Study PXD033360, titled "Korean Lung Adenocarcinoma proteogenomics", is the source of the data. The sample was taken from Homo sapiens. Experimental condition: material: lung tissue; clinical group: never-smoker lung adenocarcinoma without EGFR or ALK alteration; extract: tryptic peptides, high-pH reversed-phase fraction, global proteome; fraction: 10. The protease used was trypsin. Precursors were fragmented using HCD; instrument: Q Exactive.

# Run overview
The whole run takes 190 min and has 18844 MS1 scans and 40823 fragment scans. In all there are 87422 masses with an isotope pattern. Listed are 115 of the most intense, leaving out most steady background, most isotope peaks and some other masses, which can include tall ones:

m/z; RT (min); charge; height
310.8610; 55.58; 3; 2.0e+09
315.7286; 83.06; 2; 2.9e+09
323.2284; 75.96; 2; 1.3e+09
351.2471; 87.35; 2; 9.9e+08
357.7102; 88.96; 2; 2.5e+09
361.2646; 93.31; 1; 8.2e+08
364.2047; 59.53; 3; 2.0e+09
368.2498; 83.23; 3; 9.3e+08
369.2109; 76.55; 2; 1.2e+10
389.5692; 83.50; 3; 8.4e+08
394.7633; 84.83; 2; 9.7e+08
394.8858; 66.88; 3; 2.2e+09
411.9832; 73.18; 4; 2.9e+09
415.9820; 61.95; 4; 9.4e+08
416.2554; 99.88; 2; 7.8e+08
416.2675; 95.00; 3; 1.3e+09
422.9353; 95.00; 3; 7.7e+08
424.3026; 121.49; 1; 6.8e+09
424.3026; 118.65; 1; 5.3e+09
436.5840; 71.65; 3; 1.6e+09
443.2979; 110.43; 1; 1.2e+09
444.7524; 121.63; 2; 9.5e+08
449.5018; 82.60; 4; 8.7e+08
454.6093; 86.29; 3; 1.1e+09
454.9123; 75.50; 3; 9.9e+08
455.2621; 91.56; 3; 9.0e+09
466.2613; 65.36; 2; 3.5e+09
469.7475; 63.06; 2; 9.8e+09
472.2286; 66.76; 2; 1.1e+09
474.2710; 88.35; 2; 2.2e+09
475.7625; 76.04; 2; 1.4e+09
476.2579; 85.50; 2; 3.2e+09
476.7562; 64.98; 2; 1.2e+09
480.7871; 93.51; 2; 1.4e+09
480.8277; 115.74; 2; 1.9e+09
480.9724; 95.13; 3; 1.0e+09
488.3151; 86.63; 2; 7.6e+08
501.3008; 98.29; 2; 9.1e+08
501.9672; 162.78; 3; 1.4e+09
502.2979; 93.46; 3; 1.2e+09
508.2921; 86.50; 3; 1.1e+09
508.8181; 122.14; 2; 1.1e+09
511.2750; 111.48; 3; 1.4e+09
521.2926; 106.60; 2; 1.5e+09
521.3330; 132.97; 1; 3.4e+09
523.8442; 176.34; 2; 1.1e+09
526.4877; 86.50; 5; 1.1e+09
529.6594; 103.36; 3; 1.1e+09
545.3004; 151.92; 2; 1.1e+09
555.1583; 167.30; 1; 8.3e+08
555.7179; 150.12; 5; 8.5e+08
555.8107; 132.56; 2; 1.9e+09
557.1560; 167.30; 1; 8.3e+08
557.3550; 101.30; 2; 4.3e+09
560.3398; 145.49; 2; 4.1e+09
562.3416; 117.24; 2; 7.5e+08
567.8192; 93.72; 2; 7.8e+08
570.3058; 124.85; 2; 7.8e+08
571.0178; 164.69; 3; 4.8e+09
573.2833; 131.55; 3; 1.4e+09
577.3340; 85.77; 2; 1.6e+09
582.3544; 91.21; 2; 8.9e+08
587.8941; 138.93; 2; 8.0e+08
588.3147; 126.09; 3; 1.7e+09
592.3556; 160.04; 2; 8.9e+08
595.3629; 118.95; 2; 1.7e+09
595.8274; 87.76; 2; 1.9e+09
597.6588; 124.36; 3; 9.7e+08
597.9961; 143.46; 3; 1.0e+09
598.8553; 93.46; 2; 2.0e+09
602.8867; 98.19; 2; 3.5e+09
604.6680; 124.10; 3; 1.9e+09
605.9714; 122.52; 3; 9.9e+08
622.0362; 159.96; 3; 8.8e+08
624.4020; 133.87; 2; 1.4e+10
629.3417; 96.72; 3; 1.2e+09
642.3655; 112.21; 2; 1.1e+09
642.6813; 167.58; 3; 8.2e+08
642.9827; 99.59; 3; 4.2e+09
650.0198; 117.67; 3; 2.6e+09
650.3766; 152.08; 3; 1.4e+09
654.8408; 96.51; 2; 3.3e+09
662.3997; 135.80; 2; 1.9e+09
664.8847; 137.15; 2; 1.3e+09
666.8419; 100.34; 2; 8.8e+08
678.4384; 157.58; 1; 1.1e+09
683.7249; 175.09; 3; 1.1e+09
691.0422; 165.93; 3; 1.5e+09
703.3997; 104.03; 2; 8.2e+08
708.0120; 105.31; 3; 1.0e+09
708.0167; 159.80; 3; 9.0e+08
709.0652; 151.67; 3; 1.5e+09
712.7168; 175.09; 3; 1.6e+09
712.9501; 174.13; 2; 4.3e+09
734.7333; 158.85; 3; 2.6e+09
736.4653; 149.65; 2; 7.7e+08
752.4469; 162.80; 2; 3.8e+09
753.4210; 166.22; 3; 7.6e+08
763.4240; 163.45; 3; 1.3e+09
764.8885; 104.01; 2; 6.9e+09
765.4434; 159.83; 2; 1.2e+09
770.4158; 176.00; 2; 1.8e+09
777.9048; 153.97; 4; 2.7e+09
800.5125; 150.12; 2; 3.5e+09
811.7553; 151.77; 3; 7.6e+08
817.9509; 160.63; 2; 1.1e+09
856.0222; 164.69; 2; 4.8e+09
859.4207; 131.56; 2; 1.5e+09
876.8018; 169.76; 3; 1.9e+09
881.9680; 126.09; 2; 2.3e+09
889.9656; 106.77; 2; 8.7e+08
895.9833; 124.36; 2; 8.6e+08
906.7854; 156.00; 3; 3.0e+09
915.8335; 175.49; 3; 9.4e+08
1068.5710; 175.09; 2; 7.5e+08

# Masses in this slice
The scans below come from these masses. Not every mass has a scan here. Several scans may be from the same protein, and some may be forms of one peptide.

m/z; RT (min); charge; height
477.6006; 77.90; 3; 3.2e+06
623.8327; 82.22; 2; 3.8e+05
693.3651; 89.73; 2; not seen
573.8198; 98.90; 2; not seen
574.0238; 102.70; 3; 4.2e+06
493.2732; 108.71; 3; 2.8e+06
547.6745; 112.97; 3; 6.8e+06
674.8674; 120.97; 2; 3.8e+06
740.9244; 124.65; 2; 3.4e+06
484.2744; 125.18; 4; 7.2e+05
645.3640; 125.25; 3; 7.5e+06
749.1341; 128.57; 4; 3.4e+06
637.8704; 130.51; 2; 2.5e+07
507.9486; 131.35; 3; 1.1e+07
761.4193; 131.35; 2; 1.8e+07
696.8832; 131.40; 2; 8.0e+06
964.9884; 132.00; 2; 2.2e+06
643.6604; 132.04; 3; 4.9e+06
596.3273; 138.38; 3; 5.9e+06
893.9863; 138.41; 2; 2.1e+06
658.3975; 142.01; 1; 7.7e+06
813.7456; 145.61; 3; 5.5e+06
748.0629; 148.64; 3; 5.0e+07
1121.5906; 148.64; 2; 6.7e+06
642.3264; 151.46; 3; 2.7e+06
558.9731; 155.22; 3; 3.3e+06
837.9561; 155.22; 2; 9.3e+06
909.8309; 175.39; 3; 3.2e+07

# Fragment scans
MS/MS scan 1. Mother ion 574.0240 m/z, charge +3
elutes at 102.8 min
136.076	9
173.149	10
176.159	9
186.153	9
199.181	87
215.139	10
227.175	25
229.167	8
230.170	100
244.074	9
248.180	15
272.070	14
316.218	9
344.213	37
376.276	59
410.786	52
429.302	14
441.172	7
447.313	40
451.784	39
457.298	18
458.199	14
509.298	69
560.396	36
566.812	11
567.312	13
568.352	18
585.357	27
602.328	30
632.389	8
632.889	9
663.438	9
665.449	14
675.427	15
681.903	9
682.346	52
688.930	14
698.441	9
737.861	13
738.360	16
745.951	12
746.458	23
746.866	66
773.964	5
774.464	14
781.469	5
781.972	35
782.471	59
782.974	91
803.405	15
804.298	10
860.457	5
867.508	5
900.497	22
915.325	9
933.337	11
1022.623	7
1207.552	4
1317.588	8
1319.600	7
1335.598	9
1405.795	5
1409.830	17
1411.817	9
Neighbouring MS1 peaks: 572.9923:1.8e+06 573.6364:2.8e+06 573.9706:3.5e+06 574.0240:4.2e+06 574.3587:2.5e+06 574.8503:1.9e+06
Match: [TMT6plex]-NIQLSDSK[TMT6plex]K[TMT6plex] [confident]
Labelled peaks:
m/z 230.170: tag ion
m/z 316.218: a(1)
m/z 344.213: b(1)
m/z 376.276: y(1)
m/z 410.786: y(3) 2+
m/z 429.302: a(2)
m/z 457.298: b(2)
m/z 568.352: y(6) 2+
m/z 585.357: b(3)
m/z 632.389: y(7) 2+
m/z 632.889: y(7) 2+ isotope
m/z 688.930: y(8) 2+
m/z 698.441: b(4)
m/z 900.497: b(6)
m/z 1022.623: y(5)

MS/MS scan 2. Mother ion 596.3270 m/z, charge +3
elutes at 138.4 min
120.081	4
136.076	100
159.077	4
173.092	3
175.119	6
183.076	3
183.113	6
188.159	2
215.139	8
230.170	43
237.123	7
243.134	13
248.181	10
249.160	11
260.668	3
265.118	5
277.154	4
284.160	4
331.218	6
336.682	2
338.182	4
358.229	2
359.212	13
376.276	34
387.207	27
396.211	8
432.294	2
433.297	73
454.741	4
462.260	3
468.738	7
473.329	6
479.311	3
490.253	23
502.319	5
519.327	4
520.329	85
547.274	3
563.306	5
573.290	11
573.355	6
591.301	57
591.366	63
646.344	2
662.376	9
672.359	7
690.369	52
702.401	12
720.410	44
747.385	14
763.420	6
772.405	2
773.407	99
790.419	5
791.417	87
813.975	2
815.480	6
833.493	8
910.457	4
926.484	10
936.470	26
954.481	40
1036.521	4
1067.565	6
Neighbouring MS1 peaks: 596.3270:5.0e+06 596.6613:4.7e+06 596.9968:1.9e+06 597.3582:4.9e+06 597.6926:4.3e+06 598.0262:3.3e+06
Match: [TMT6plex]-EMTVTYIEASGK[TMT6plex] [confident]
Labelled peaks:
m/z 136.076: Y immonium
m/z 159.077: int(AS)
m/z 215.139: int(IE-CO)
m/z 230.170: tag ion
m/z 237.123: int(TY-CO)
m/z 243.134: int(IE)
m/z 249.160: int(YI-CO)
m/z 260.668: y(3) 2+
m/z 265.118: int(TY)
m/z 277.154: int(YI)
m/z 331.218: a(1)
m/z 359.212: b(1)
m/z 376.276: y(1)
m/z 433.297: y(2)
m/z 462.260: a(2)
m/z 490.253: b(2)
m/z 502.319: y(3)-H2O
m/z 520.329: y(3)
m/z 563.306: a(3)
m/z 573.290: b(3)-H2O
m/z 573.355: y(4)-H2O
m/z 591.301: b(3)
m/z 591.366: y(4)
m/z 662.376: a(4)
m/z 672.359: b(4)-H2O
m/z 690.369: b(4)
m/z 702.401: y(5)-H2O
m/z 720.410: y(5)
m/z 763.420: a(5)
m/z 773.407: b(5)-H2O
m/z 791.417: b(5)
m/z 815.480: y(6)-H2O
m/z 833.493: y(6)
m/z 926.484: a(6)
m/z 936.470: b(6)-H2O
m/z 954.481: b(6)
m/z 1067.565: b(7)

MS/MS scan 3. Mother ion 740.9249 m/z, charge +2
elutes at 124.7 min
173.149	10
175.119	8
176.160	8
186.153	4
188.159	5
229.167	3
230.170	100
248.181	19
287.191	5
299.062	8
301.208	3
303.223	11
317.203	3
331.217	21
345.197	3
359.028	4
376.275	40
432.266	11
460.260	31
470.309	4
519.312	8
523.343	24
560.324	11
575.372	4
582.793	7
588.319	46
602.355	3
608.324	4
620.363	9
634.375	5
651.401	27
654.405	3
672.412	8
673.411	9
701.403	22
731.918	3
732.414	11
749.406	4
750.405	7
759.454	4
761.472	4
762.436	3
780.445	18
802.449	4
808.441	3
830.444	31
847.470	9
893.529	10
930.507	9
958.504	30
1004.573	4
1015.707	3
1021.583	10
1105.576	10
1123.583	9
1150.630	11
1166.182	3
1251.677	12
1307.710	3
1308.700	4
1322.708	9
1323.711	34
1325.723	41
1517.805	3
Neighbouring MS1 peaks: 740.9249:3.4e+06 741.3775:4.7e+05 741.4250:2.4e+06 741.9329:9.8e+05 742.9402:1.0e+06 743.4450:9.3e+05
Match: [TMT6plex]-TEQLEQFK[TMT6plex] [confident]
Labelled peaks:
m/z 230.170: tag ion
m/z 303.223: a(1)
m/z 331.217: b(1)
m/z 376.275: y(1)
m/z 432.266: a(2)
m/z 460.260: b(2)
m/z 523.343: y(2)
m/z 560.324: a(3)
m/z 588.319: b(3)
m/z 634.375: y(3)-NH3
m/z 651.401: y(3)
m/z 673.411: a(4)
m/z 701.403: b(4)
m/z 731.918: p-H2O 2+
m/z 732.414: p-NH3 2+
m/z 762.436: y(4)-H2O
m/z 780.445: y(4)
m/z 802.449: a(5)
m/z 830.444: b(5)
m/z 893.529: y(5)
m/z 930.507: a(6)
m/z 958.504: b(6)
m/z 1021.583: y(6)
m/z 1105.576: b(7)
m/z 1150.630: y(7)

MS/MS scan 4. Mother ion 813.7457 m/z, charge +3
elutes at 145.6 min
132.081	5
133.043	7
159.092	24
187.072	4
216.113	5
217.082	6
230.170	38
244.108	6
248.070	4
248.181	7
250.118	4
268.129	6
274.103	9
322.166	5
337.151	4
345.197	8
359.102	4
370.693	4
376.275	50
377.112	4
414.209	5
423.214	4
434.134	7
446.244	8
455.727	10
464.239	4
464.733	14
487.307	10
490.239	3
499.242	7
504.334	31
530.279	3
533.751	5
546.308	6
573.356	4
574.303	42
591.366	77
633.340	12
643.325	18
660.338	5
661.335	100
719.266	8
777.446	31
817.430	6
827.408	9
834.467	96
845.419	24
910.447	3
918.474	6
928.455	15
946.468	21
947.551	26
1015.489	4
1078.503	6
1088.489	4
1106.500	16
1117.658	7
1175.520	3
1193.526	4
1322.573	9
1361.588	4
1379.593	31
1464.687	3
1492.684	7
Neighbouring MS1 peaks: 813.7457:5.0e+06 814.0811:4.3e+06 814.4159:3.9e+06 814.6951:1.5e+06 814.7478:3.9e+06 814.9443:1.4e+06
Match: [TMT6plex]-DTQSPSTC[Carbamidomethyl]SEGLLGWSQK[TMT6plex] [confident]
Labelled peaks:
m/z 133.043: C(cam) immonium
m/z 159.092: W immonium
m/z 187.072: int(EG)
m/z 216.113: int(GW-CO)
m/z 217.082: int(SE)
m/z 230.170: tag ion
m/z 244.108: int(GW)
m/z 248.070: int(C[Carbamidomethyl]S)
m/z 274.103: int(SEG)
m/z 345.197: b(1)
m/z 359.102: int(C[Carbamidomethyl]SE-H2O)
m/z 376.275: y(1)
m/z 377.112: int(C[Carbamidomethyl]SE)
m/z 434.134: int(C[Carbamidomethyl]SEG)
m/z 446.244: b(2)
m/z 487.307: y(2)-NH3
m/z 504.334: y(2)
m/z 546.308: a(3)
m/z 573.356: y(3)-H2O
m/z 574.303: b(3)
m/z 591.366: y(3)
m/z 633.340: a(4)
m/z 643.325: b(4)-H2O
m/z 661.335: b(4)
m/z 777.446: y(4)
m/z 817.430: a(6)
m/z 827.408: b(6)-H2O
m/z 834.467: y(5)
m/z 845.419: b(6)
m/z 918.474: a(7)
m/z 928.455: b(7)-H2O
m/z 946.468: b(7)
m/z 947.551: y(6)
m/z 1078.503: a(8)
m/z 1088.489: b(8)-H2O
m/z 1106.500: b(8)
m/z 1117.658: y(8)
m/z 1175.520: b(9)-H2O
m/z 1193.526: b(9)
m/z 1322.573: b(10)
m/z 1361.588: b(11)-H2O
m/z 1379.593: b(11)
m/z 1464.687: a(12)
m/z 1492.684: b(12)

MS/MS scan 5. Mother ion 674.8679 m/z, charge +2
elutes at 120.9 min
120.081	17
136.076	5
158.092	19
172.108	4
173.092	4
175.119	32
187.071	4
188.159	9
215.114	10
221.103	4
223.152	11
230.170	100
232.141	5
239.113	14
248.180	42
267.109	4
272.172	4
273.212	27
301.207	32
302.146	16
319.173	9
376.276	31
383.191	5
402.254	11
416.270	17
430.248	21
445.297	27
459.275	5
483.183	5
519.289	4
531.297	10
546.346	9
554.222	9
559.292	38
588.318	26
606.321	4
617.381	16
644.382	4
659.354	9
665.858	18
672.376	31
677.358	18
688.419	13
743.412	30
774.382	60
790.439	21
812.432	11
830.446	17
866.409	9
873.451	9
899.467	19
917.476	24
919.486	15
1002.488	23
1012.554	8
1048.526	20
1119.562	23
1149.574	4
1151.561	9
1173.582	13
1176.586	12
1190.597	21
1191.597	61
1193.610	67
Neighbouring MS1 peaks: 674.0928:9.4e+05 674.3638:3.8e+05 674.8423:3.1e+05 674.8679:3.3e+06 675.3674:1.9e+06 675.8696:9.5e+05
Match: [TMT6plex]-AEELASSLSGR [confident]
Labelled peaks:
m/z 158.092: y(1)-NH3
m/z 175.119: y(1)
m/z 215.114: y(2)-NH3
m/z 230.170: tag ion
m/z 232.141: y(2)
m/z 273.212: a(1)
m/z 301.207: b(1)
m/z 302.146: y(3)-NH3
m/z 319.173: y(3)
m/z 402.254: a(2)
m/z 430.248: b(2)
m/z 519.289: y(5)
m/z 531.297: a(3)
m/z 559.292: b(3)
m/z 606.321: y(6)
m/z 644.382: a(4)
m/z 665.858: p-H2O 2+
m/z 672.376: b(4)
m/z 677.358: y(7)
m/z 743.412: b(5)
m/z 790.439: y(8)
m/z 812.432: b(6)-H2O
m/z 830.446: b(6)
m/z 899.467: b(7)-H2O
m/z 917.476: b(7)
m/z 919.486: y(9)
m/z 1012.554: b(8)-H2O
m/z 1048.526: y(10)

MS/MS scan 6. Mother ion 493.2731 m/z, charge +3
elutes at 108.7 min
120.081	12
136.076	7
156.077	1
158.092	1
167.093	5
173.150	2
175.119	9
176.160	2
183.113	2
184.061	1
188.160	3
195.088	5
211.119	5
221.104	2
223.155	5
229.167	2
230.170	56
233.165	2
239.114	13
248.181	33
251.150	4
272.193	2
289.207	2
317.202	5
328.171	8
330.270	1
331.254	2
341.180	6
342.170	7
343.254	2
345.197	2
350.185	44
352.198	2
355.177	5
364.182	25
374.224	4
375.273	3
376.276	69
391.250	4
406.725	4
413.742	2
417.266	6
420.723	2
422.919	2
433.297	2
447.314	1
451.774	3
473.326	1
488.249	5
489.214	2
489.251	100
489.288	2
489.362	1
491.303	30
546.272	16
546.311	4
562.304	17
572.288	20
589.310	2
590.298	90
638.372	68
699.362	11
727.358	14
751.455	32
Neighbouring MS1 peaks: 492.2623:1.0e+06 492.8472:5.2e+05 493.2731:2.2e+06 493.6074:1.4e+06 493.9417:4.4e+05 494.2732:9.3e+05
Match: [TMT6plex]-SGDTHLFDK[TMT6plex] [confident]
Labelled peaks:
m/z 120.081: F immonium
m/z 211.119: int(TH-CO)
m/z 221.104: int(TH-H2O)
m/z 223.155: int(HL-CO)
m/z 230.170: tag ion
m/z 239.114: int(TH)
m/z 251.150: int(HL)
m/z 289.207: a(1)
m/z 317.202: b(1)
m/z 352.198: int(THL)
m/z 355.177: b(5)-H2O 2+
m/z 364.182: b(5) 2+
m/z 374.224: b(2)
m/z 376.276: y(1)
m/z 420.723: b(6) 2+
m/z 489.251: b(3)
m/z 491.303: y(2)
m/z 562.304: a(4)
m/z 572.288: b(4)-H2O
m/z 590.298: b(4)
m/z 638.372: y(3)
m/z 699.362: a(5)
m/z 727.358: b(5)
m/z 751.455: y(4)

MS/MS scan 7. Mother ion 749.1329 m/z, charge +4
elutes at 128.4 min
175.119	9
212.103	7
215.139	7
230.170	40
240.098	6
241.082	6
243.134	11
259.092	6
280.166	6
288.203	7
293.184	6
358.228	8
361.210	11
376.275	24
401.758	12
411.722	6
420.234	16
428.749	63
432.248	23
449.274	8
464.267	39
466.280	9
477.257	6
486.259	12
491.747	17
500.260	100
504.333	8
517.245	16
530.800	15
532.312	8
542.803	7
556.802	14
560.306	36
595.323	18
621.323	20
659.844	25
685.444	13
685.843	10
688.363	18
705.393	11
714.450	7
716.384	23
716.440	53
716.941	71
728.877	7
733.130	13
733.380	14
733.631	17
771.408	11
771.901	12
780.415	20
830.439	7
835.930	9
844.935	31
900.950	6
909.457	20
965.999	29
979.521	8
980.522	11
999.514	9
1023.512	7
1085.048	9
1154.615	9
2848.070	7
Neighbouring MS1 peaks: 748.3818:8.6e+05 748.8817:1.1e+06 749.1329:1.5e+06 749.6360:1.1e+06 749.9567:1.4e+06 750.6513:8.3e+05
Match: [TMT6plex]-MAQQM[Oxidation]LDLEEQLEEEEAARQK[TMT6plex] [confident]
Labelled peaks:
m/z 230.170: tag ion
m/z 361.210: b(1)
m/z 376.275: y(1)
m/z 401.758: y(5) 2+
m/z 432.248: b(2)
m/z 466.280: y(6) 2+
m/z 504.333: y(2)
m/z 517.245: int(QQM[Oxidation]L)
m/z 530.800: y(7) 2+
m/z 532.312: a(3)
m/z 560.306: b(3)
m/z 595.323: y(8) 2+
m/z 659.844: y(9) 2+
m/z 688.363: b(4)
m/z 714.450: y(4)-NH3
m/z 716.384: y(10) 2+
m/z 733.130: p-CH4SO 4+
m/z 733.380: p-CH4SO 4+ isotope
m/z 733.631: p-CH4SO 4+ 2nd isotope
m/z 771.408: y(11)-H2O 2+
m/z 771.901: y(11)-NH3 2+
m/z 780.415: y(11) 2+
m/z 835.930: y(12)-H2O 2+
m/z 844.935: y(12) 2+
m/z 900.950: y(13)-NH3 2+
m/z 909.457: y(13) 2+
m/z 965.999: y(14) 2+
m/z 999.514: b(7)-CH4SO
m/z 1023.512: y(15) 2+

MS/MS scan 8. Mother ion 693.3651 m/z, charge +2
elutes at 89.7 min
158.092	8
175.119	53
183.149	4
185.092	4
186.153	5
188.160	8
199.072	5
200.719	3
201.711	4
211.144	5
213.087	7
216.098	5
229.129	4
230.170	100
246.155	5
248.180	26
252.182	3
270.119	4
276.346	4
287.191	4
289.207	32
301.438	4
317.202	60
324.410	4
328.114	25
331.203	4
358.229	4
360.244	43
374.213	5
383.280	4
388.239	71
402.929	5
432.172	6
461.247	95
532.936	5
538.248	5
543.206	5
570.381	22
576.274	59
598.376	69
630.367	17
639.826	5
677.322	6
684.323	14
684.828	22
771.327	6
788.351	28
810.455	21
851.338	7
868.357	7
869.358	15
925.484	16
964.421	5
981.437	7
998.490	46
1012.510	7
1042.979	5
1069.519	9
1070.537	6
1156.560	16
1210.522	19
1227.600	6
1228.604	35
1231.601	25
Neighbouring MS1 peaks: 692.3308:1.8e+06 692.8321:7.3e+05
Match: [TMT6plex]-SAPLPN[Deamidated]DSQAR [confident]
Labelled peaks:
m/z 158.092: y(1)-NH3
m/z 175.119: y(1)
m/z 183.149: int(PL-CO)
m/z 185.092: int(PN[Deamidated]-CO)
m/z 211.144: int(PL)
m/z 213.087: int(PN[Deamidated])
m/z 216.098: int(SQ)
m/z 229.129: y(2)-NH3
m/z 230.170: tag ion
m/z 246.155: y(2)
m/z 289.207: a(1)
m/z 317.202: b(1)
m/z 328.114: int(PN[Deamidated]D)
m/z 360.244: a(2)
m/z 374.213: y(3)
m/z 388.239: b(2)
m/z 461.247: y(4)
m/z 538.248: int(PLPN[Deamidated]D)
m/z 543.206: int(PN[Deamidated]DSQ)
m/z 570.381: a(4)
m/z 576.274: y(5)
m/z 598.376: b(4)
m/z 771.327: y(7)-NH3
m/z 788.351: y(7)
m/z 810.455: b(6)
m/z 925.484: b(7)
m/z 998.490: y(9)
m/z 1012.510: b(8)
m/z 1069.519: y(10)

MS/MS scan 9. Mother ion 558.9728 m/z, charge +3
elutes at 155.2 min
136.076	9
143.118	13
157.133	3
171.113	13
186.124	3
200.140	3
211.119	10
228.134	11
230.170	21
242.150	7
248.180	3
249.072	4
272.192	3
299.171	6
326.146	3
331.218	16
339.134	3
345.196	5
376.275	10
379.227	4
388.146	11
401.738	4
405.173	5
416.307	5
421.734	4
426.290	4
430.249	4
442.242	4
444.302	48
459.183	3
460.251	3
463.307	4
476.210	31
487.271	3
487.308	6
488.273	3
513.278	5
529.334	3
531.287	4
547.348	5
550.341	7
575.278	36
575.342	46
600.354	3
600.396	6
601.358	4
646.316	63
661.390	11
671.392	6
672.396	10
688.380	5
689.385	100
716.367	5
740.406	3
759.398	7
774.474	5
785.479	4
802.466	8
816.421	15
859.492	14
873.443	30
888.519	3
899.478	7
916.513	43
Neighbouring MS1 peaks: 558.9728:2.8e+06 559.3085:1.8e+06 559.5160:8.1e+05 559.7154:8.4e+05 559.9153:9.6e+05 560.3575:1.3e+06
Match: [TMT6plex]-TLMNLGGLAVARDD [confident]
Labelled peaks:
m/z 143.118: int(LG-CO)
m/z 171.113: int(LG)
m/z 200.140: int(NL-CO)
m/z 228.134: int(NL)
m/z 230.170: tag ion
m/z 242.150: int(GLA)
m/z 249.072: y(2)
m/z 299.171: int(GGLA)
m/z 331.218: b(1)
m/z 388.146: y(3)-NH3
m/z 405.173: y(3)
m/z 416.307: a(2)
m/z 426.290: b(2)-H2O
m/z 442.242: int(VARD)
m/z 444.302: b(2)
m/z 459.183: y(4)-NH3
m/z 476.210: y(4)
m/z 547.348: a(3)
m/z 575.278: y(5)
m/z 575.342: b(3)
m/z 646.316: y(6)
m/z 661.390: a(4)
m/z 689.385: b(4)
m/z 759.398: y(7)
m/z 774.474: a(5)
m/z 802.466: b(5)
m/z 816.421: y(8)
m/z 859.492: b(6)
m/z 873.443: y(9)
m/z 888.519: a(7)
m/z 899.478: b(7)-NH3
m/z 916.513: b(7)

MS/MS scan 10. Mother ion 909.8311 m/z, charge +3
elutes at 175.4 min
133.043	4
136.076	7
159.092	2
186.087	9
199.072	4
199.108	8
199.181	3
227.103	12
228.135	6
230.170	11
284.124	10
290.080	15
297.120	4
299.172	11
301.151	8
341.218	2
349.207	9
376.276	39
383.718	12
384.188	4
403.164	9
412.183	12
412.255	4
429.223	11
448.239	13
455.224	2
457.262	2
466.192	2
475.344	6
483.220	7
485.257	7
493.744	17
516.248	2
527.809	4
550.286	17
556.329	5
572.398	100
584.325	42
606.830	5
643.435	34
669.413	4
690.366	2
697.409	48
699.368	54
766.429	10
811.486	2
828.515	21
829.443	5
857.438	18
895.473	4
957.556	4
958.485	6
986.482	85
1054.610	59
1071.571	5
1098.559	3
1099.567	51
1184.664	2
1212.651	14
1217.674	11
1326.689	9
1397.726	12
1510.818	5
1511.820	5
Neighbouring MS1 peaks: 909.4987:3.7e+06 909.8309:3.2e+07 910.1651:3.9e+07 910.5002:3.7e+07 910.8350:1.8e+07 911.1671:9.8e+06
Match: [TMT6plex]-D[Dehydrated]GTVLC[Carbamidomethyl]ELINALYPEGQAPVK[TMT6plex] [likely] / [TMT6plex]-DGT[Dehydrated]VLC[Carbamidomethyl]ELINALYPEGQAPVK[TMT6plex] [unlikely]
Labelled peaks, assuming the first:
m/z 133.043: C(cam) immonium
m/z 136.076: Y immonium
m/z 186.087: int(NA)
m/z 199.108: int(PE-CO)
m/z 227.103: int(PE)
m/z 228.135: int(IN)
m/z 230.170: tag ion
m/z 284.124: int(PEG)
m/z 290.080: int(C[Carbamidomethyl]E)
m/z 299.172: int(INA)
m/z 341.218: int(LIN)
m/z 376.276: y(1)
m/z 403.164: int(LC[Carbamidomethyl]E)
m/z 412.183: int(PEGQ)
m/z 412.255: int(LINA)
m/z 457.262: a(3)
m/z 475.344: y(2)
m/z 483.220: int(PEGQA)
m/z 485.257: b(3)
m/z 516.248: int(LC[Carbamidomethyl]EL)
m/z 527.809: y(8) 2+
m/z 556.329: a(4)
m/z 572.398: y(3)
m/z 584.325: b(4)
m/z 643.435: y(4)
m/z 669.413: a(5)
m/z 697.409: b(5)
m/z 811.486: y(6)-NH3
m/z 828.515: y(6)
m/z 829.443: a(6)
m/z 857.438: b(6)
m/z 957.556: y(7)
m/z 958.485: a(7)
m/z 986.482: b(7)
m/z 1054.610: y(8)
m/z 1071.571: a(8)
m/z 1099.567: b(8)
m/z 1184.664: a(9)
m/z 1212.651: b(9)
m/z 1217.674: y(9)
m/z 1326.689: b(10)
m/z 1397.726: b(11)
m/z 1510.818: b(12)
m/z 1511.820: b(12) isotope

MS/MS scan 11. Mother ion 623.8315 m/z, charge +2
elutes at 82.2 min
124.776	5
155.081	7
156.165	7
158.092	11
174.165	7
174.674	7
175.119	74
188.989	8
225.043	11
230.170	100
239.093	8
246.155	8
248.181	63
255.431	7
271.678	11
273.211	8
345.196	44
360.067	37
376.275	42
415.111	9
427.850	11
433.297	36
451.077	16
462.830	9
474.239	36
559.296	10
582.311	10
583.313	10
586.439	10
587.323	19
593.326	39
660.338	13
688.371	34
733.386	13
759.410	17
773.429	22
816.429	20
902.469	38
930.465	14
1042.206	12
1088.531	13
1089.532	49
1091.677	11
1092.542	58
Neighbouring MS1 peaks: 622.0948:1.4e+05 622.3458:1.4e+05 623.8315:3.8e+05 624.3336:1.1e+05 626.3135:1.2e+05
Match: [TMT6plex]-DQ[Deamidated]ITAGNAAR [confident]
Labelled peaks:
m/z 158.092: y(1)-NH3
m/z 175.119: y(1)
m/z 230.170: tag ion
m/z 246.155: y(2)
m/z 345.196: b(1)
m/z 474.239: b(2)
m/z 559.296: y(6)
m/z 587.323: b(3)
m/z 660.338: y(7)
m/z 688.371: b(4)
m/z 759.410: b(5)
m/z 773.429: y(8)
m/z 816.429: b(6)
m/z 902.469: y(9)
m/z 930.465: b(7)

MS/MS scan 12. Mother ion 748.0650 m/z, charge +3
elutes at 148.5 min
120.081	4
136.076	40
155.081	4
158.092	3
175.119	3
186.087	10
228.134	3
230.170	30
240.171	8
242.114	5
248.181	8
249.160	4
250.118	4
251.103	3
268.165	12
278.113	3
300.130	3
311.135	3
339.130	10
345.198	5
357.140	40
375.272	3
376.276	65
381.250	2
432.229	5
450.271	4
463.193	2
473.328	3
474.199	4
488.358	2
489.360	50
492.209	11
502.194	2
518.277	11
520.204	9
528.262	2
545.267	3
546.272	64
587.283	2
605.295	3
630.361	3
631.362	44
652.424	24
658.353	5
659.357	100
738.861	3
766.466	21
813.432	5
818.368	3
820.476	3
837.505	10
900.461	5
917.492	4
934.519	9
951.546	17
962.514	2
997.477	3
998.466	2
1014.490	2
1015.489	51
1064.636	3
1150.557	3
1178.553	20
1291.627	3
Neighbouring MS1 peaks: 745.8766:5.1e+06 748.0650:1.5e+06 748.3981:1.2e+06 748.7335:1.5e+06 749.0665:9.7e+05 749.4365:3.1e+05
Match: [TMT6plex]-DSNIPGSDYINANYIK[TMT6plex] [confident]
Labelled peaks:
m/z 136.076: Y immonium
m/z 155.081: int(PG)
m/z 158.092: int(NA-CO)
m/z 186.087: int(NA)
m/z 228.134: int(NI)
m/z 230.170: tag ion
m/z 242.114: int(PGS)
m/z 250.118: int(NY-CO)
m/z 268.165: int(IPG)
m/z 278.113: int(NY)
m/z 300.130: int(NAN)
m/z 345.198: b(1)
m/z 357.140: int(PGSD)
m/z 376.276: y(1)
m/z 432.229: b(2)
m/z 463.193: int(NANY)
m/z 489.360: y(2)
m/z 518.277: a(3)
m/z 520.204: int(PGSDY)
m/z 528.262: b(3)-H2O
m/z 546.272: b(3)
m/z 631.362: a(4)
m/z 652.424: y(3)
m/z 659.357: b(4)
m/z 766.466: y(4)
m/z 813.432: b(6)
m/z 820.476: y(5)-NH3
m/z 837.505: y(5)
m/z 900.461: b(7)
m/z 934.519: y(6)-NH3
m/z 951.546: y(6)
m/z 997.477: b(8)-H2O
m/z 998.466: b(8)-NH3
m/z 1015.489: b(8)
m/z 1064.636: y(7)
m/z 1150.557: a(9)
m/z 1178.553: b(9)
m/z 1291.627: b(10)

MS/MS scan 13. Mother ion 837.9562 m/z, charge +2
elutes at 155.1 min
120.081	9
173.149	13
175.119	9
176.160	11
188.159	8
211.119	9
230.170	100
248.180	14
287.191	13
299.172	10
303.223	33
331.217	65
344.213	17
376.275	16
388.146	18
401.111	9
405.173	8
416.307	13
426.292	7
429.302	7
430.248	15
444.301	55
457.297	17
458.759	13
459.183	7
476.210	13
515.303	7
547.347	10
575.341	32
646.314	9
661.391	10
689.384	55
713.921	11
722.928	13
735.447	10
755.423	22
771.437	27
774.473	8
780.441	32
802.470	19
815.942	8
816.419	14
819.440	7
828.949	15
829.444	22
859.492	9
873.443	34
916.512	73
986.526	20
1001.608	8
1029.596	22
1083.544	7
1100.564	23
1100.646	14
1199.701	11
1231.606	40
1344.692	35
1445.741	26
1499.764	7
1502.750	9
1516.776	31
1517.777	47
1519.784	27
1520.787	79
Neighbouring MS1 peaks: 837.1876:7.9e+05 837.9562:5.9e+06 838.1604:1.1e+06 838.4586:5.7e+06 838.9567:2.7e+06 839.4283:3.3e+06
The same neutral mass as scan 9, at another charge and at about the same time. The peaks in common include that scan's b(5), b(6), b(7), y(3), y(4), y(6), y(8) and y(9).
Match: [TMT6plex]-TLMNLGGLAVARDD [confident]
Labelled peaks:
m/z 230.170: tag ion
m/z 299.172: int(GGLA)
m/z 303.223: a(1)
m/z 331.217: b(1)
m/z 388.146: y(3)-NH3
m/z 405.173: y(3)
m/z 416.307: a(2)
m/z 426.292: b(2)-H2O
m/z 444.301: b(2)
m/z 459.183: y(4)-NH3
m/z 476.210: y(4)
m/z 547.347: a(3)
m/z 575.341: b(3)
m/z 646.314: y(6)
m/z 661.391: a(4)
m/z 689.384: b(4)
m/z 713.921: b(12) 2+
m/z 771.437: b(13) 2+
m/z 774.473: a(5)
m/z 802.470: b(5)
m/z 816.419: y(8)
m/z 828.949: p-H2O 2+
m/z 829.444: p-NH3 2+
m/z 859.492: b(6)
m/z 873.443: y(9)
m/z 916.512: b(7)
m/z 986.526: y(10)
m/z 1029.596: b(8)
m/z 1083.544: y(11)-NH3
m/z 1100.564: y(11)
m/z 1199.701: b(10)
m/z 1231.606: y(12)
m/z 1344.692: y(13)

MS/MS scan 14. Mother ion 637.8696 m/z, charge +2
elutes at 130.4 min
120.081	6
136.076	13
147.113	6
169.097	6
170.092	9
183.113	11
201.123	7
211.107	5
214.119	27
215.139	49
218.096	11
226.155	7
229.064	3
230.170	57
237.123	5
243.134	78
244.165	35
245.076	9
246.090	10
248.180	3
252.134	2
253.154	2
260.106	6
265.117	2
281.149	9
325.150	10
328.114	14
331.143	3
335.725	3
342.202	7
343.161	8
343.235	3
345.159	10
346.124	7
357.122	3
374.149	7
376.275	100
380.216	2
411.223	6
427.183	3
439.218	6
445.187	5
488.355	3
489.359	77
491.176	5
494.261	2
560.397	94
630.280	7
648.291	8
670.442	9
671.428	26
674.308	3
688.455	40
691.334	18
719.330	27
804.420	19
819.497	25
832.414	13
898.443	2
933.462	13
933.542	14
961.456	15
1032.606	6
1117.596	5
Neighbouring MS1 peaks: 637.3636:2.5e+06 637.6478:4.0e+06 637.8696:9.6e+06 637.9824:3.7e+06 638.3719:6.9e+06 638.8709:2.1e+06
Match: LEVNMQALK[TMT6plex] [confident]
Labelled peaks:
m/z 214.119: int(VN)
m/z 215.139: a(2)
m/z 218.096: int(NM-CO)
m/z 230.170: tag ion
m/z 243.134: b(2)
m/z 246.090: int(NM)
m/z 260.106: int(MQ)
m/z 325.150: int(EVN-H2O)
m/z 331.143: int(MQA)
m/z 342.202: b(3)
m/z 343.161: int(EVN)
m/z 345.159: int(VNM)
m/z 374.149: int(NMQ)
m/z 376.275: y(1)
m/z 439.218: b(4)-NH3
m/z 445.187: int(NMQA)
m/z 489.359: y(2)
m/z 560.397: y(3)
m/z 670.442: y(4)-H2O
m/z 671.428: y(4)-NH3
m/z 688.455: y(4)
m/z 819.497: y(5)
m/z 933.542: y(6)
m/z 1032.606: y(7)

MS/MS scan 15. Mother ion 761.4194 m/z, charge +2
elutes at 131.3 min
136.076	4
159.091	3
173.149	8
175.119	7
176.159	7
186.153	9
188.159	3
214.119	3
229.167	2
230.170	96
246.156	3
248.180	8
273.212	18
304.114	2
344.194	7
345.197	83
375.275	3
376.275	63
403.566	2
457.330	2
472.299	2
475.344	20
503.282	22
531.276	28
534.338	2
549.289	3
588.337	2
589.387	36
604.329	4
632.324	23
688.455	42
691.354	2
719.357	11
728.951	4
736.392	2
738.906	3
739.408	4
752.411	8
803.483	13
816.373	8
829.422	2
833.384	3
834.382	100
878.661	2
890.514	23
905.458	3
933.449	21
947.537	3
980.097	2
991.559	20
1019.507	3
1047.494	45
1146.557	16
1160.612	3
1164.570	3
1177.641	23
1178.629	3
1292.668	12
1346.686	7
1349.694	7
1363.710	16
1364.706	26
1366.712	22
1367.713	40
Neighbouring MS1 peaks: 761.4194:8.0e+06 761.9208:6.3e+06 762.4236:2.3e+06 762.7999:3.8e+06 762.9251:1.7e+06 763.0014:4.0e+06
Match: [TMT6plex]-DWTSDVNVK[TMT6plex] [confident]
Labelled peaks:
m/z 159.091: W immonium
m/z 214.119: int(VN)
m/z 230.170: tag ion
m/z 304.114: int(TSD)
m/z 345.197: b(1)
m/z 376.275: y(1)
m/z 457.330: y(2)-H2O
m/z 475.344: y(2)
m/z 503.282: a(2)
m/z 531.276: b(2)
m/z 589.387: y(3)
m/z 604.329: a(3)
m/z 632.324: b(3)
m/z 688.455: y(4)
m/z 719.357: b(4)
m/z 752.411: p-H2O 2+
m/z 803.483: y(5)
m/z 816.373: b(5)-H2O
m/z 834.382: b(5)
m/z 890.514: y(6)
m/z 905.458: a(6)
m/z 933.449: b(6)
m/z 991.559: y(7)
m/z 1047.494: b(7)
m/z 1146.557: b(8)
m/z 1160.612: y(8)-NH3
m/z 1177.641: y(8)

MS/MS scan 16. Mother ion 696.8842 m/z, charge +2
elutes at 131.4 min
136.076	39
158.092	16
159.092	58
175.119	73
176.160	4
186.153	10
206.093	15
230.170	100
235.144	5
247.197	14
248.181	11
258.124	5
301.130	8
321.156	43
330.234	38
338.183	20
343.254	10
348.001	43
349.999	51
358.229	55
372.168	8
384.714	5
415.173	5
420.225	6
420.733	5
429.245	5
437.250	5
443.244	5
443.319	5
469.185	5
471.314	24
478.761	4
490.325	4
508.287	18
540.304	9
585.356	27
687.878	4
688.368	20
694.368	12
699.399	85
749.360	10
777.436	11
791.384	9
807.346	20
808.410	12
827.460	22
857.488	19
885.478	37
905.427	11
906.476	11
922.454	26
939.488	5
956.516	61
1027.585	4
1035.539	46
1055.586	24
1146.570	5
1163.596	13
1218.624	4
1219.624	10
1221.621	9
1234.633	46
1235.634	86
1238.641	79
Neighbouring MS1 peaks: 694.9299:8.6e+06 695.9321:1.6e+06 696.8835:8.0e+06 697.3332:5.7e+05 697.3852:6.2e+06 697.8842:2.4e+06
Match: [TMT6plex]-QLNNWAVYR [confident]
Labelled peaks:
m/z 136.076: Y immonium
m/z 158.092: y(1)-NH3
m/z 159.092: W immonium
m/z 175.119: y(1)
m/z 230.170: tag ion
m/z 258.124: int(WA)
m/z 301.130: int(NW)
m/z 321.156: y(2)-NH3
m/z 330.234: a(1)
m/z 338.183: y(2)
m/z 358.229: b(1)
m/z 372.168: int(NWA)
m/z 415.173: int(NNW)
m/z 420.225: y(3)-NH3
m/z 437.250: y(3)
m/z 443.319: a(2)
m/z 471.314: b(2)
m/z 508.287: y(4)
m/z 585.356: b(3)
m/z 687.878: p-H2O 2+
m/z 688.368: p-NH3 2+
m/z 694.368: y(5)
m/z 699.399: b(4)
m/z 791.384: y(6)-NH3
m/z 808.410: y(6)
m/z 857.488: a(5)
m/z 885.478: b(5)
m/z 905.427: y(7)-NH3
m/z 922.454: y(7)
m/z 939.488: b(6)-NH3
m/z 956.516: b(6)
m/z 1027.585: a(7)
m/z 1035.539: y(8)
m/z 1055.586: b(7)

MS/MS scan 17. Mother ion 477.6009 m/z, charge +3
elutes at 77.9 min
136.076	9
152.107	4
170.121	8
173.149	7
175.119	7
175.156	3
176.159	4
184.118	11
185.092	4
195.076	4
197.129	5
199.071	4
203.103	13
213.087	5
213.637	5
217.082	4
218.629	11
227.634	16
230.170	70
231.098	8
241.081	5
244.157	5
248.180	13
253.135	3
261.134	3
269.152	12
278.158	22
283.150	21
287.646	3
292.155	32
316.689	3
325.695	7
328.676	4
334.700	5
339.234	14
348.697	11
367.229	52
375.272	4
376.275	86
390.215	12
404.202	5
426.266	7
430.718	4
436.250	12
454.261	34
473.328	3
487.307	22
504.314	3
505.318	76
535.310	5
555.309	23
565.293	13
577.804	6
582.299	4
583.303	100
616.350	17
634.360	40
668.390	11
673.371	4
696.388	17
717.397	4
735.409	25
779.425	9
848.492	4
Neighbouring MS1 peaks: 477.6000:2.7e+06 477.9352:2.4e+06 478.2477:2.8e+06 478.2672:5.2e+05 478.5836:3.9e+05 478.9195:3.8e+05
Match: [TMT6plex]-HSQ[Deamidated]LTEEK[TMT6plex] [confident]
Labelled peaks:
m/z 184.118: b(1) 2+
m/z 199.071: int(SQ[Deamidated]-H2O)
m/z 203.103: int(TE-CO)
m/z 213.087: int(TE-H2O)
m/z 217.082: int(SQ[Deamidated])
m/z 218.629: b(2)-H2O 2+
m/z 227.634: b(2) 2+
m/z 230.170: tag ion
m/z 231.098: int(TE)
m/z 244.157: y(2)-H2O 2+
m/z 283.150: b(3)-H2O 2+
m/z 292.155: b(3) 2+
m/z 339.234: a(1)
m/z 348.697: b(4) 2+
m/z 367.229: b(1)
m/z 376.275: y(1)
m/z 390.215: b(5)-H2O 2+
m/z 426.266: a(2)
m/z 436.250: b(2)-H2O
m/z 454.261: b(2)
m/z 487.307: y(2)-H2O
m/z 505.318: y(2)
m/z 555.309: a(3)
m/z 565.293: b(3)-H2O
m/z 583.303: b(3)
m/z 616.350: y(3)-H2O
m/z 634.360: y(3)
m/z 668.390: a(4)
m/z 696.388: b(4)
m/z 717.397: y(4)-H2O
m/z 735.409: y(4)
m/z 779.425: b(5)-H2O
m/z 848.492: y(5)

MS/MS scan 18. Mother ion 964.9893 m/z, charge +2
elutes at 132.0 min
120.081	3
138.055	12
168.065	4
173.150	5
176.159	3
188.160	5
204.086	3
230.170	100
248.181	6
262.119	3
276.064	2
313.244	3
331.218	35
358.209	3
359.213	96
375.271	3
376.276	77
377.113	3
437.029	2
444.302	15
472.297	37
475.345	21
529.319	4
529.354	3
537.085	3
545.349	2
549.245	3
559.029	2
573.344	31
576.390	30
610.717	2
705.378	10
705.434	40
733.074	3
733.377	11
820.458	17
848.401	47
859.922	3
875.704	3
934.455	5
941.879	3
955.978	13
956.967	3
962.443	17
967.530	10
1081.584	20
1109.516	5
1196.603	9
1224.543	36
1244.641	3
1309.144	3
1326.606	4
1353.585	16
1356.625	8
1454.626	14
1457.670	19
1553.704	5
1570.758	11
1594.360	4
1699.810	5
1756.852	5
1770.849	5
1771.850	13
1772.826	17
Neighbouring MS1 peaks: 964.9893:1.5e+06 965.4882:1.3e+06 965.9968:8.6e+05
Match: [TMT6plex]-EITC[Carbamidomethyl]DNFDETVK[TMT6plex] [confident]
Labelled peaks:
m/z 120.081: F immonium
m/z 230.170: tag ion
m/z 262.119: int(NF)
m/z 276.064: int(C[Carbamidomethyl]D)
m/z 331.218: a(1)
m/z 359.213: b(1)
m/z 376.276: y(1)
m/z 377.113: int(TC[Carbamidomethyl]D)
m/z 444.302: a(2)
m/z 472.297: b(2)
m/z 475.345: y(2)
m/z 545.349: a(3)
m/z 573.344: b(3)
m/z 576.390: y(3)
m/z 705.378: a(4)
m/z 705.434: y(4)
m/z 733.377: b(4)
m/z 820.458: y(5)
m/z 848.401: b(5)
m/z 934.455: a(6)
m/z 955.978: p-H2O 2+
m/z 962.443: b(6)
m/z 967.530: y(6)
m/z 1081.584: y(7)
m/z 1109.516: b(7)
m/z 1196.603: y(8)
m/z 1224.543: b(8)
m/z 1353.585: b(9)
m/z 1356.625: y(9)
m/z 1454.626: b(10)
m/z 1457.670: y(10)
m/z 1553.704: b(11)
m/z 1570.758: y(11)

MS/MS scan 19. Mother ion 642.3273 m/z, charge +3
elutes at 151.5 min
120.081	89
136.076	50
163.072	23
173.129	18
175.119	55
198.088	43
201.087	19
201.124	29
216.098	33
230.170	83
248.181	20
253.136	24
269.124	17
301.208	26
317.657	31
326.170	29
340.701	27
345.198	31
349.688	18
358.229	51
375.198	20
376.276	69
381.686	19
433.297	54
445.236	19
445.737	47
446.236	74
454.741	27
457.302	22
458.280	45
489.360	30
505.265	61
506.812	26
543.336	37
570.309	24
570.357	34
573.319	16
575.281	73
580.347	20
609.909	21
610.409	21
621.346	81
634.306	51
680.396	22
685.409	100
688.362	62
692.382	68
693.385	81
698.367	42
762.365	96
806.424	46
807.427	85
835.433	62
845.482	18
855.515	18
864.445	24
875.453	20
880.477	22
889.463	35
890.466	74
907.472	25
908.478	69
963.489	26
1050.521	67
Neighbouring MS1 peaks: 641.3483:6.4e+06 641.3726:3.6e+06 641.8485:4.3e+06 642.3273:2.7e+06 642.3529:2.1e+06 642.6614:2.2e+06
Match: [TMT6plex]-QM[Oxidation]EQISQFLQ[Deamidated]AAER [confident]
Labelled peaks:
m/z 120.081: F immonium
m/z 175.119: y(1)
m/z 230.170: tag ion
m/z 358.229: b(1)
m/z 375.198: y(3)
m/z 446.236: y(4)
m/z 505.265: b(2)
m/z 570.309: b(3)-CH4SO
m/z 575.281: y(5)
m/z 634.306: b(3)
m/z 688.362: y(6)
m/z 698.367: b(4)-CH4SO
m/z 762.365: b(4)
m/z 835.433: y(7)
m/z 875.453: b(5)
m/z 963.489: y(8)
m/z 1050.521: y(9)

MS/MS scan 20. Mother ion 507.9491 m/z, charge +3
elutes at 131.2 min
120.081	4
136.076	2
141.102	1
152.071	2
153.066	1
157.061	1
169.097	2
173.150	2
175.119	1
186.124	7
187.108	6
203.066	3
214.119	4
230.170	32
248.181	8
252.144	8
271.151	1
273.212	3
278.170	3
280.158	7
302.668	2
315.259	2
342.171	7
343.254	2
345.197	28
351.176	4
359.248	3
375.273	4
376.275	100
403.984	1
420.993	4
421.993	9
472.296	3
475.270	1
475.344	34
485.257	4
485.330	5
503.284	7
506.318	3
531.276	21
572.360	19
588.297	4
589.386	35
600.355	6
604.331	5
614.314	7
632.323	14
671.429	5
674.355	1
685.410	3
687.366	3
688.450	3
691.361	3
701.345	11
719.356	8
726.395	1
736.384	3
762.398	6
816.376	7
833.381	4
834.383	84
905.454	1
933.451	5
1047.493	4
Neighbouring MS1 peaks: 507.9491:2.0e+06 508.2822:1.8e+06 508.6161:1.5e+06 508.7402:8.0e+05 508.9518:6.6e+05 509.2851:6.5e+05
The same neutral mass as scan 15, at another charge and at about the same time. Shared peaks include scan 15's b(4), b(5), b(6), b(7), y(1), y(2), y(3) and y(4).
Match: [TMT6plex]-DWTSDVNVK[TMT6plex] [confident]
Labelled peaks:
m/z 186.124: int(VN-CO)
m/z 203.066: int(SD)
m/z 214.119: int(VN)
m/z 230.170: tag ion
m/z 345.197: b(1)
m/z 359.248: y(1)-NH3
m/z 376.275: y(1)
m/z 475.344: y(2)
m/z 503.284: a(2)
m/z 531.276: b(2)
m/z 572.360: y(3)-NH3
m/z 589.386: y(3)
m/z 604.331: a(3)
m/z 614.314: b(3)-H2O
m/z 632.323: b(3)
m/z 671.429: y(4)-NH3
m/z 688.450: y(4)
m/z 691.361: a(4)
m/z 701.345: b(4)-H2O
m/z 719.356: b(4)
m/z 816.376: b(5)-H2O
m/z 834.383: b(5)
m/z 905.454: a(6)
m/z 933.451: b(6)
m/z 1047.493: b(7)

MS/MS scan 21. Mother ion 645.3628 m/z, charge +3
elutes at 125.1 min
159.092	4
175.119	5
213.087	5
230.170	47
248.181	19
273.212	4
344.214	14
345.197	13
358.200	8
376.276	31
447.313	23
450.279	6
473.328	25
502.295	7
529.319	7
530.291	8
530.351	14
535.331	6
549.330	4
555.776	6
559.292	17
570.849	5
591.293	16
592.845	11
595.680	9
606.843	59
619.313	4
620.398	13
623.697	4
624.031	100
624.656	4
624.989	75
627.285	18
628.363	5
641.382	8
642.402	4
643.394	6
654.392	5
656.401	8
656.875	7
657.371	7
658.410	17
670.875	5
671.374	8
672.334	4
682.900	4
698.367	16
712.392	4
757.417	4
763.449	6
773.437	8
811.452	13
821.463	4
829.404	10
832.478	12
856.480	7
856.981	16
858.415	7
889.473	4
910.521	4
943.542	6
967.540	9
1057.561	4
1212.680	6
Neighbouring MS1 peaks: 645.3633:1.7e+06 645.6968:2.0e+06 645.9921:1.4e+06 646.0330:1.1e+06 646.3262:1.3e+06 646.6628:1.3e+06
Match: [TMT6plex]-DVDRIVGLDQM[Oxidation]AK[TMT6plex] [confident]
Labelled peaks:
m/z 230.170: tag ion
m/z 345.197: b(1)
m/z 358.200: b(4) 2+
m/z 376.276: y(1)
m/z 447.313: y(2)
m/z 530.351: y(3)-CH4SO
m/z 549.330: b(8) 2+
m/z 559.292: b(3)
m/z 606.843: b(9) 2+
m/z 624.031: p-CH4SO 3+
m/z 658.410: y(4)-CH4SO
m/z 670.875: b(10) 2+
m/z 671.374: b(10) 2+ isotope
m/z 698.367: b(4)-NH3
m/z 773.437: y(5)-CH4SO
m/z 811.452: b(5)-NH3
m/z 910.521: b(6)-NH3
m/z 943.542: y(7)-CH4SO
m/z 967.540: b(7)-NH3
m/z 1212.680: b(9)

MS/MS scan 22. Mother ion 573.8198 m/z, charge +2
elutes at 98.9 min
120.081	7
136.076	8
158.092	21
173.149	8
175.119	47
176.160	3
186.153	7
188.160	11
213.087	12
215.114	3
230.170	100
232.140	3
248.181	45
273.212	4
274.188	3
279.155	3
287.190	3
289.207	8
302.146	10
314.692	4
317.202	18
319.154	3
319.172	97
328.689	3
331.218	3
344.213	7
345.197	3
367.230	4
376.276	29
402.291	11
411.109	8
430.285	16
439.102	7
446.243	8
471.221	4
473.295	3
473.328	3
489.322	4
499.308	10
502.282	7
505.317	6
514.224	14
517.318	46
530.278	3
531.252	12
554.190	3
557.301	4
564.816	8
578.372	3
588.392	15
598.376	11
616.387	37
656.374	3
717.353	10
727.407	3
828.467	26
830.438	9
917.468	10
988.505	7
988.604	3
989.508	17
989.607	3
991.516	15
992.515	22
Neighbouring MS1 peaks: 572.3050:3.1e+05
Match: [TMT6plex]-SLSVPDSGR [confident]
Labelled peaks:
m/z 158.092: y(1)-NH3
m/z 175.119: y(1)
m/z 213.087: int(PD)
m/z 215.114: y(2)-NH3
m/z 230.170: tag ion
m/z 232.140: y(2)
m/z 289.207: a(1)
m/z 302.146: y(3)-NH3
m/z 317.202: b(1)
m/z 319.172: y(3)
m/z 402.291: a(2)
m/z 430.285: b(2)
m/z 489.322: a(3)
m/z 499.308: b(3)-H2O
m/z 514.224: y(5)-NH3
m/z 517.318: b(3)
m/z 531.252: y(5)
m/z 564.816: p-H2O 2+
m/z 588.392: a(4)
m/z 598.376: b(4)-H2O
m/z 616.387: b(4)
m/z 717.353: y(7)
m/z 828.467: b(6)
m/z 830.438: y(8)

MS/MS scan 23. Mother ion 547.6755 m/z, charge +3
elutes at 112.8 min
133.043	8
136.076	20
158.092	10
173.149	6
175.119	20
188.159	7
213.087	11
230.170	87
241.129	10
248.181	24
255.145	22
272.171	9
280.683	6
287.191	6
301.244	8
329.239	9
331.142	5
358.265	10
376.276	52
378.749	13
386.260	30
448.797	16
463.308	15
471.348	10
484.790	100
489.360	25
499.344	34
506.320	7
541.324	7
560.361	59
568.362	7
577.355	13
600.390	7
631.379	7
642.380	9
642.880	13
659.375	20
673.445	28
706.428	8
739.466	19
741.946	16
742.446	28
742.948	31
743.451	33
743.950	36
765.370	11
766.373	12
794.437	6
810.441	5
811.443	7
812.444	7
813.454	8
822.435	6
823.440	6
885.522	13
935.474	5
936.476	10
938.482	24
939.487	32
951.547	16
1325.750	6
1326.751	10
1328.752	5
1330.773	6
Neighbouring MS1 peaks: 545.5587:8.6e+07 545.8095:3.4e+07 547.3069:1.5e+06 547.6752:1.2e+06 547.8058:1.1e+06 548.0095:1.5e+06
Match: [TMT6plex]-GVITRPDLPSK[TMT6plex] [confident]
Labelled peaks:
m/z 230.170: tag ion
m/z 272.171: y(3)-NH3 2+
m/z 280.683: y(3) 2+
m/z 287.191: b(1)
m/z 358.265: a(2)
m/z 376.276: y(1)
m/z 378.749: b(5) 2+
m/z 386.260: b(2)
m/z 463.308: y(2)
m/z 471.348: a(3)
m/z 484.790: b(7) 2+
m/z 499.344: b(3)
m/z 560.361: y(3)
m/z 600.390: b(4)
m/z 673.445: y(4)
m/z 739.466: b(5)-NH3
m/z 885.522: y(6)
m/z 951.547: b(7)-NH3

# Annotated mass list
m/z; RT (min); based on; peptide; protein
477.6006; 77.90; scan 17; [TMT6plex]-HSQ[Deamidated]LTEEK[TMT6plex]; MYH11
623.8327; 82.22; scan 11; [TMT6plex]-DQ[Deamidated]ITAGNAAR; PAICS
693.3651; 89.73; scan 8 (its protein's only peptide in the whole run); [TMT6plex]-SAPLPN[Deamidated]DSQAR; PIP4K2A (rests on one peptide)
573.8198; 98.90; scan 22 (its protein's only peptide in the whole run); [TMT6plex]-SLSVPDSGR; GIGYF1 (rests on one peptide)
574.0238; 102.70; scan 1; [TMT6plex]-NIQLSDSK[TMT6plex]K[TMT6plex]; MYH11
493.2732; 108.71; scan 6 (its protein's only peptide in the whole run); [TMT6plex]-SGDTHLFDK[TMT6plex]; MTMR14 (rests on one peptide)
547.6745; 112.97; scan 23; [TMT6plex]-GVITRPDLPSK[TMT6plex]; SMCHD1
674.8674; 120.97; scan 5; [TMT6plex]-AEELASSLSGR; MYH11
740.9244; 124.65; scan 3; [TMT6plex]-TEQLEQFK[TMT6plex]; MYH11
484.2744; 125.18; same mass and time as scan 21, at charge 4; [TMT6plex]-DVDRIVGLDQM[Oxidation]AK[TMT6plex]; MYH11
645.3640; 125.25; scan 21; [TMT6plex]-DVDRIVGLDQM[Oxidation]AK[TMT6plex]; MYH11
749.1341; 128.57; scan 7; [TMT6plex]-MAQQM[Oxidation]LDLEEQLEEEEAARQK[TMT6plex]; MYH11
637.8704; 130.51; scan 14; LEVNMQALK[TMT6plex]; MYH11
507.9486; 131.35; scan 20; [TMT6plex]-DWTSDVNVK[TMT6plex]; TNKS1BP1
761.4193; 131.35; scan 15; [TMT6plex]-DWTSDVNVK[TMT6plex]; TNKS1BP1
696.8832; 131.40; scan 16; [TMT6plex]-QLNNWAVYR; SMCHD1
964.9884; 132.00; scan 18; [TMT6plex]-EITC[Carbamidomethyl]DNFDETVK[TMT6plex]; SMCHD1
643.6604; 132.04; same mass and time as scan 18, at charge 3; [TMT6plex]-EITC[Carbamidomethyl]DNFDETVK[TMT6plex]; SMCHD1
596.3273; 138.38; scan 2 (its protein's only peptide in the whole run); [TMT6plex]-EMTVTYIEASGK[TMT6plex]; ACP5 (rests on one peptide)
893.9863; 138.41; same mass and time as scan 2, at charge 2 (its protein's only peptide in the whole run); [TMT6plex]-EMTVTYIEASGK[TMT6plex]; ACP5 (rests on one peptide)
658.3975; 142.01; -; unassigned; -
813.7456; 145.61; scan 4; [TMT6plex]-DTQSPSTC[Carbamidomethyl]SEGLLGWSQK[TMT6plex]; TNKS1BP1
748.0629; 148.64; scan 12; [TMT6plex]-DSNIPGSDYINANYIK[TMT6plex]; PTPN6
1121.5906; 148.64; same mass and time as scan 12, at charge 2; [TMT6plex]-DSNIPGSDYINANYIK[TMT6plex]; PTPN6
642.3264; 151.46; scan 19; [TMT6plex]-QM[Oxidation]EQISQFLQ[Deamidated]AAER; TAGLN2
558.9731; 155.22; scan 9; [TMT6plex]-TLMNLGGLAVARDD; TAGLN2
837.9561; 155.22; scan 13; [TMT6plex]-TLMNLGGLAVARDD; TAGLN2
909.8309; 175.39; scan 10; [TMT6plex]-D[Dehydrated]GTVLC[Carbamidomethyl]ELINALYPEGQAPVK[TMT6plex] (site uncertain); TAGLN2

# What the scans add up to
- Scans 1, 3, 5, 7, 14, 17 and 21: 7 peptides of Myosin-11 (MYH11, P35749). These scans cover residues 621-633, 882-889, 948-968, 1209-1216, 1370-1378, 1565-1573 and 1714-1724 of its 1972 residues.
- Scans 4, 15 and 20: 2 peptides of 182 kDa tankyrase-1-binding protein (TNKS1BP1, Q9C0C2). These scans cover residues 709-726 and 1226-1234 of its 1729 residues.
- Scans 9, 10, 13 and 19: 3 peptides of Transgelin-2 (TAGLN2, P37802). These scans cover residues 58-78, 89-102 and 128-141 of its 199 residues.
- Scans 16, 18 and 23: 3 peptides of Structural maintenance of chromosomes flexible hinge domain-containing protein 1 (SMCHD1, A6NHR9). These scans cover residues 81-92, 193-201 and 581-591 of its 2005 residues.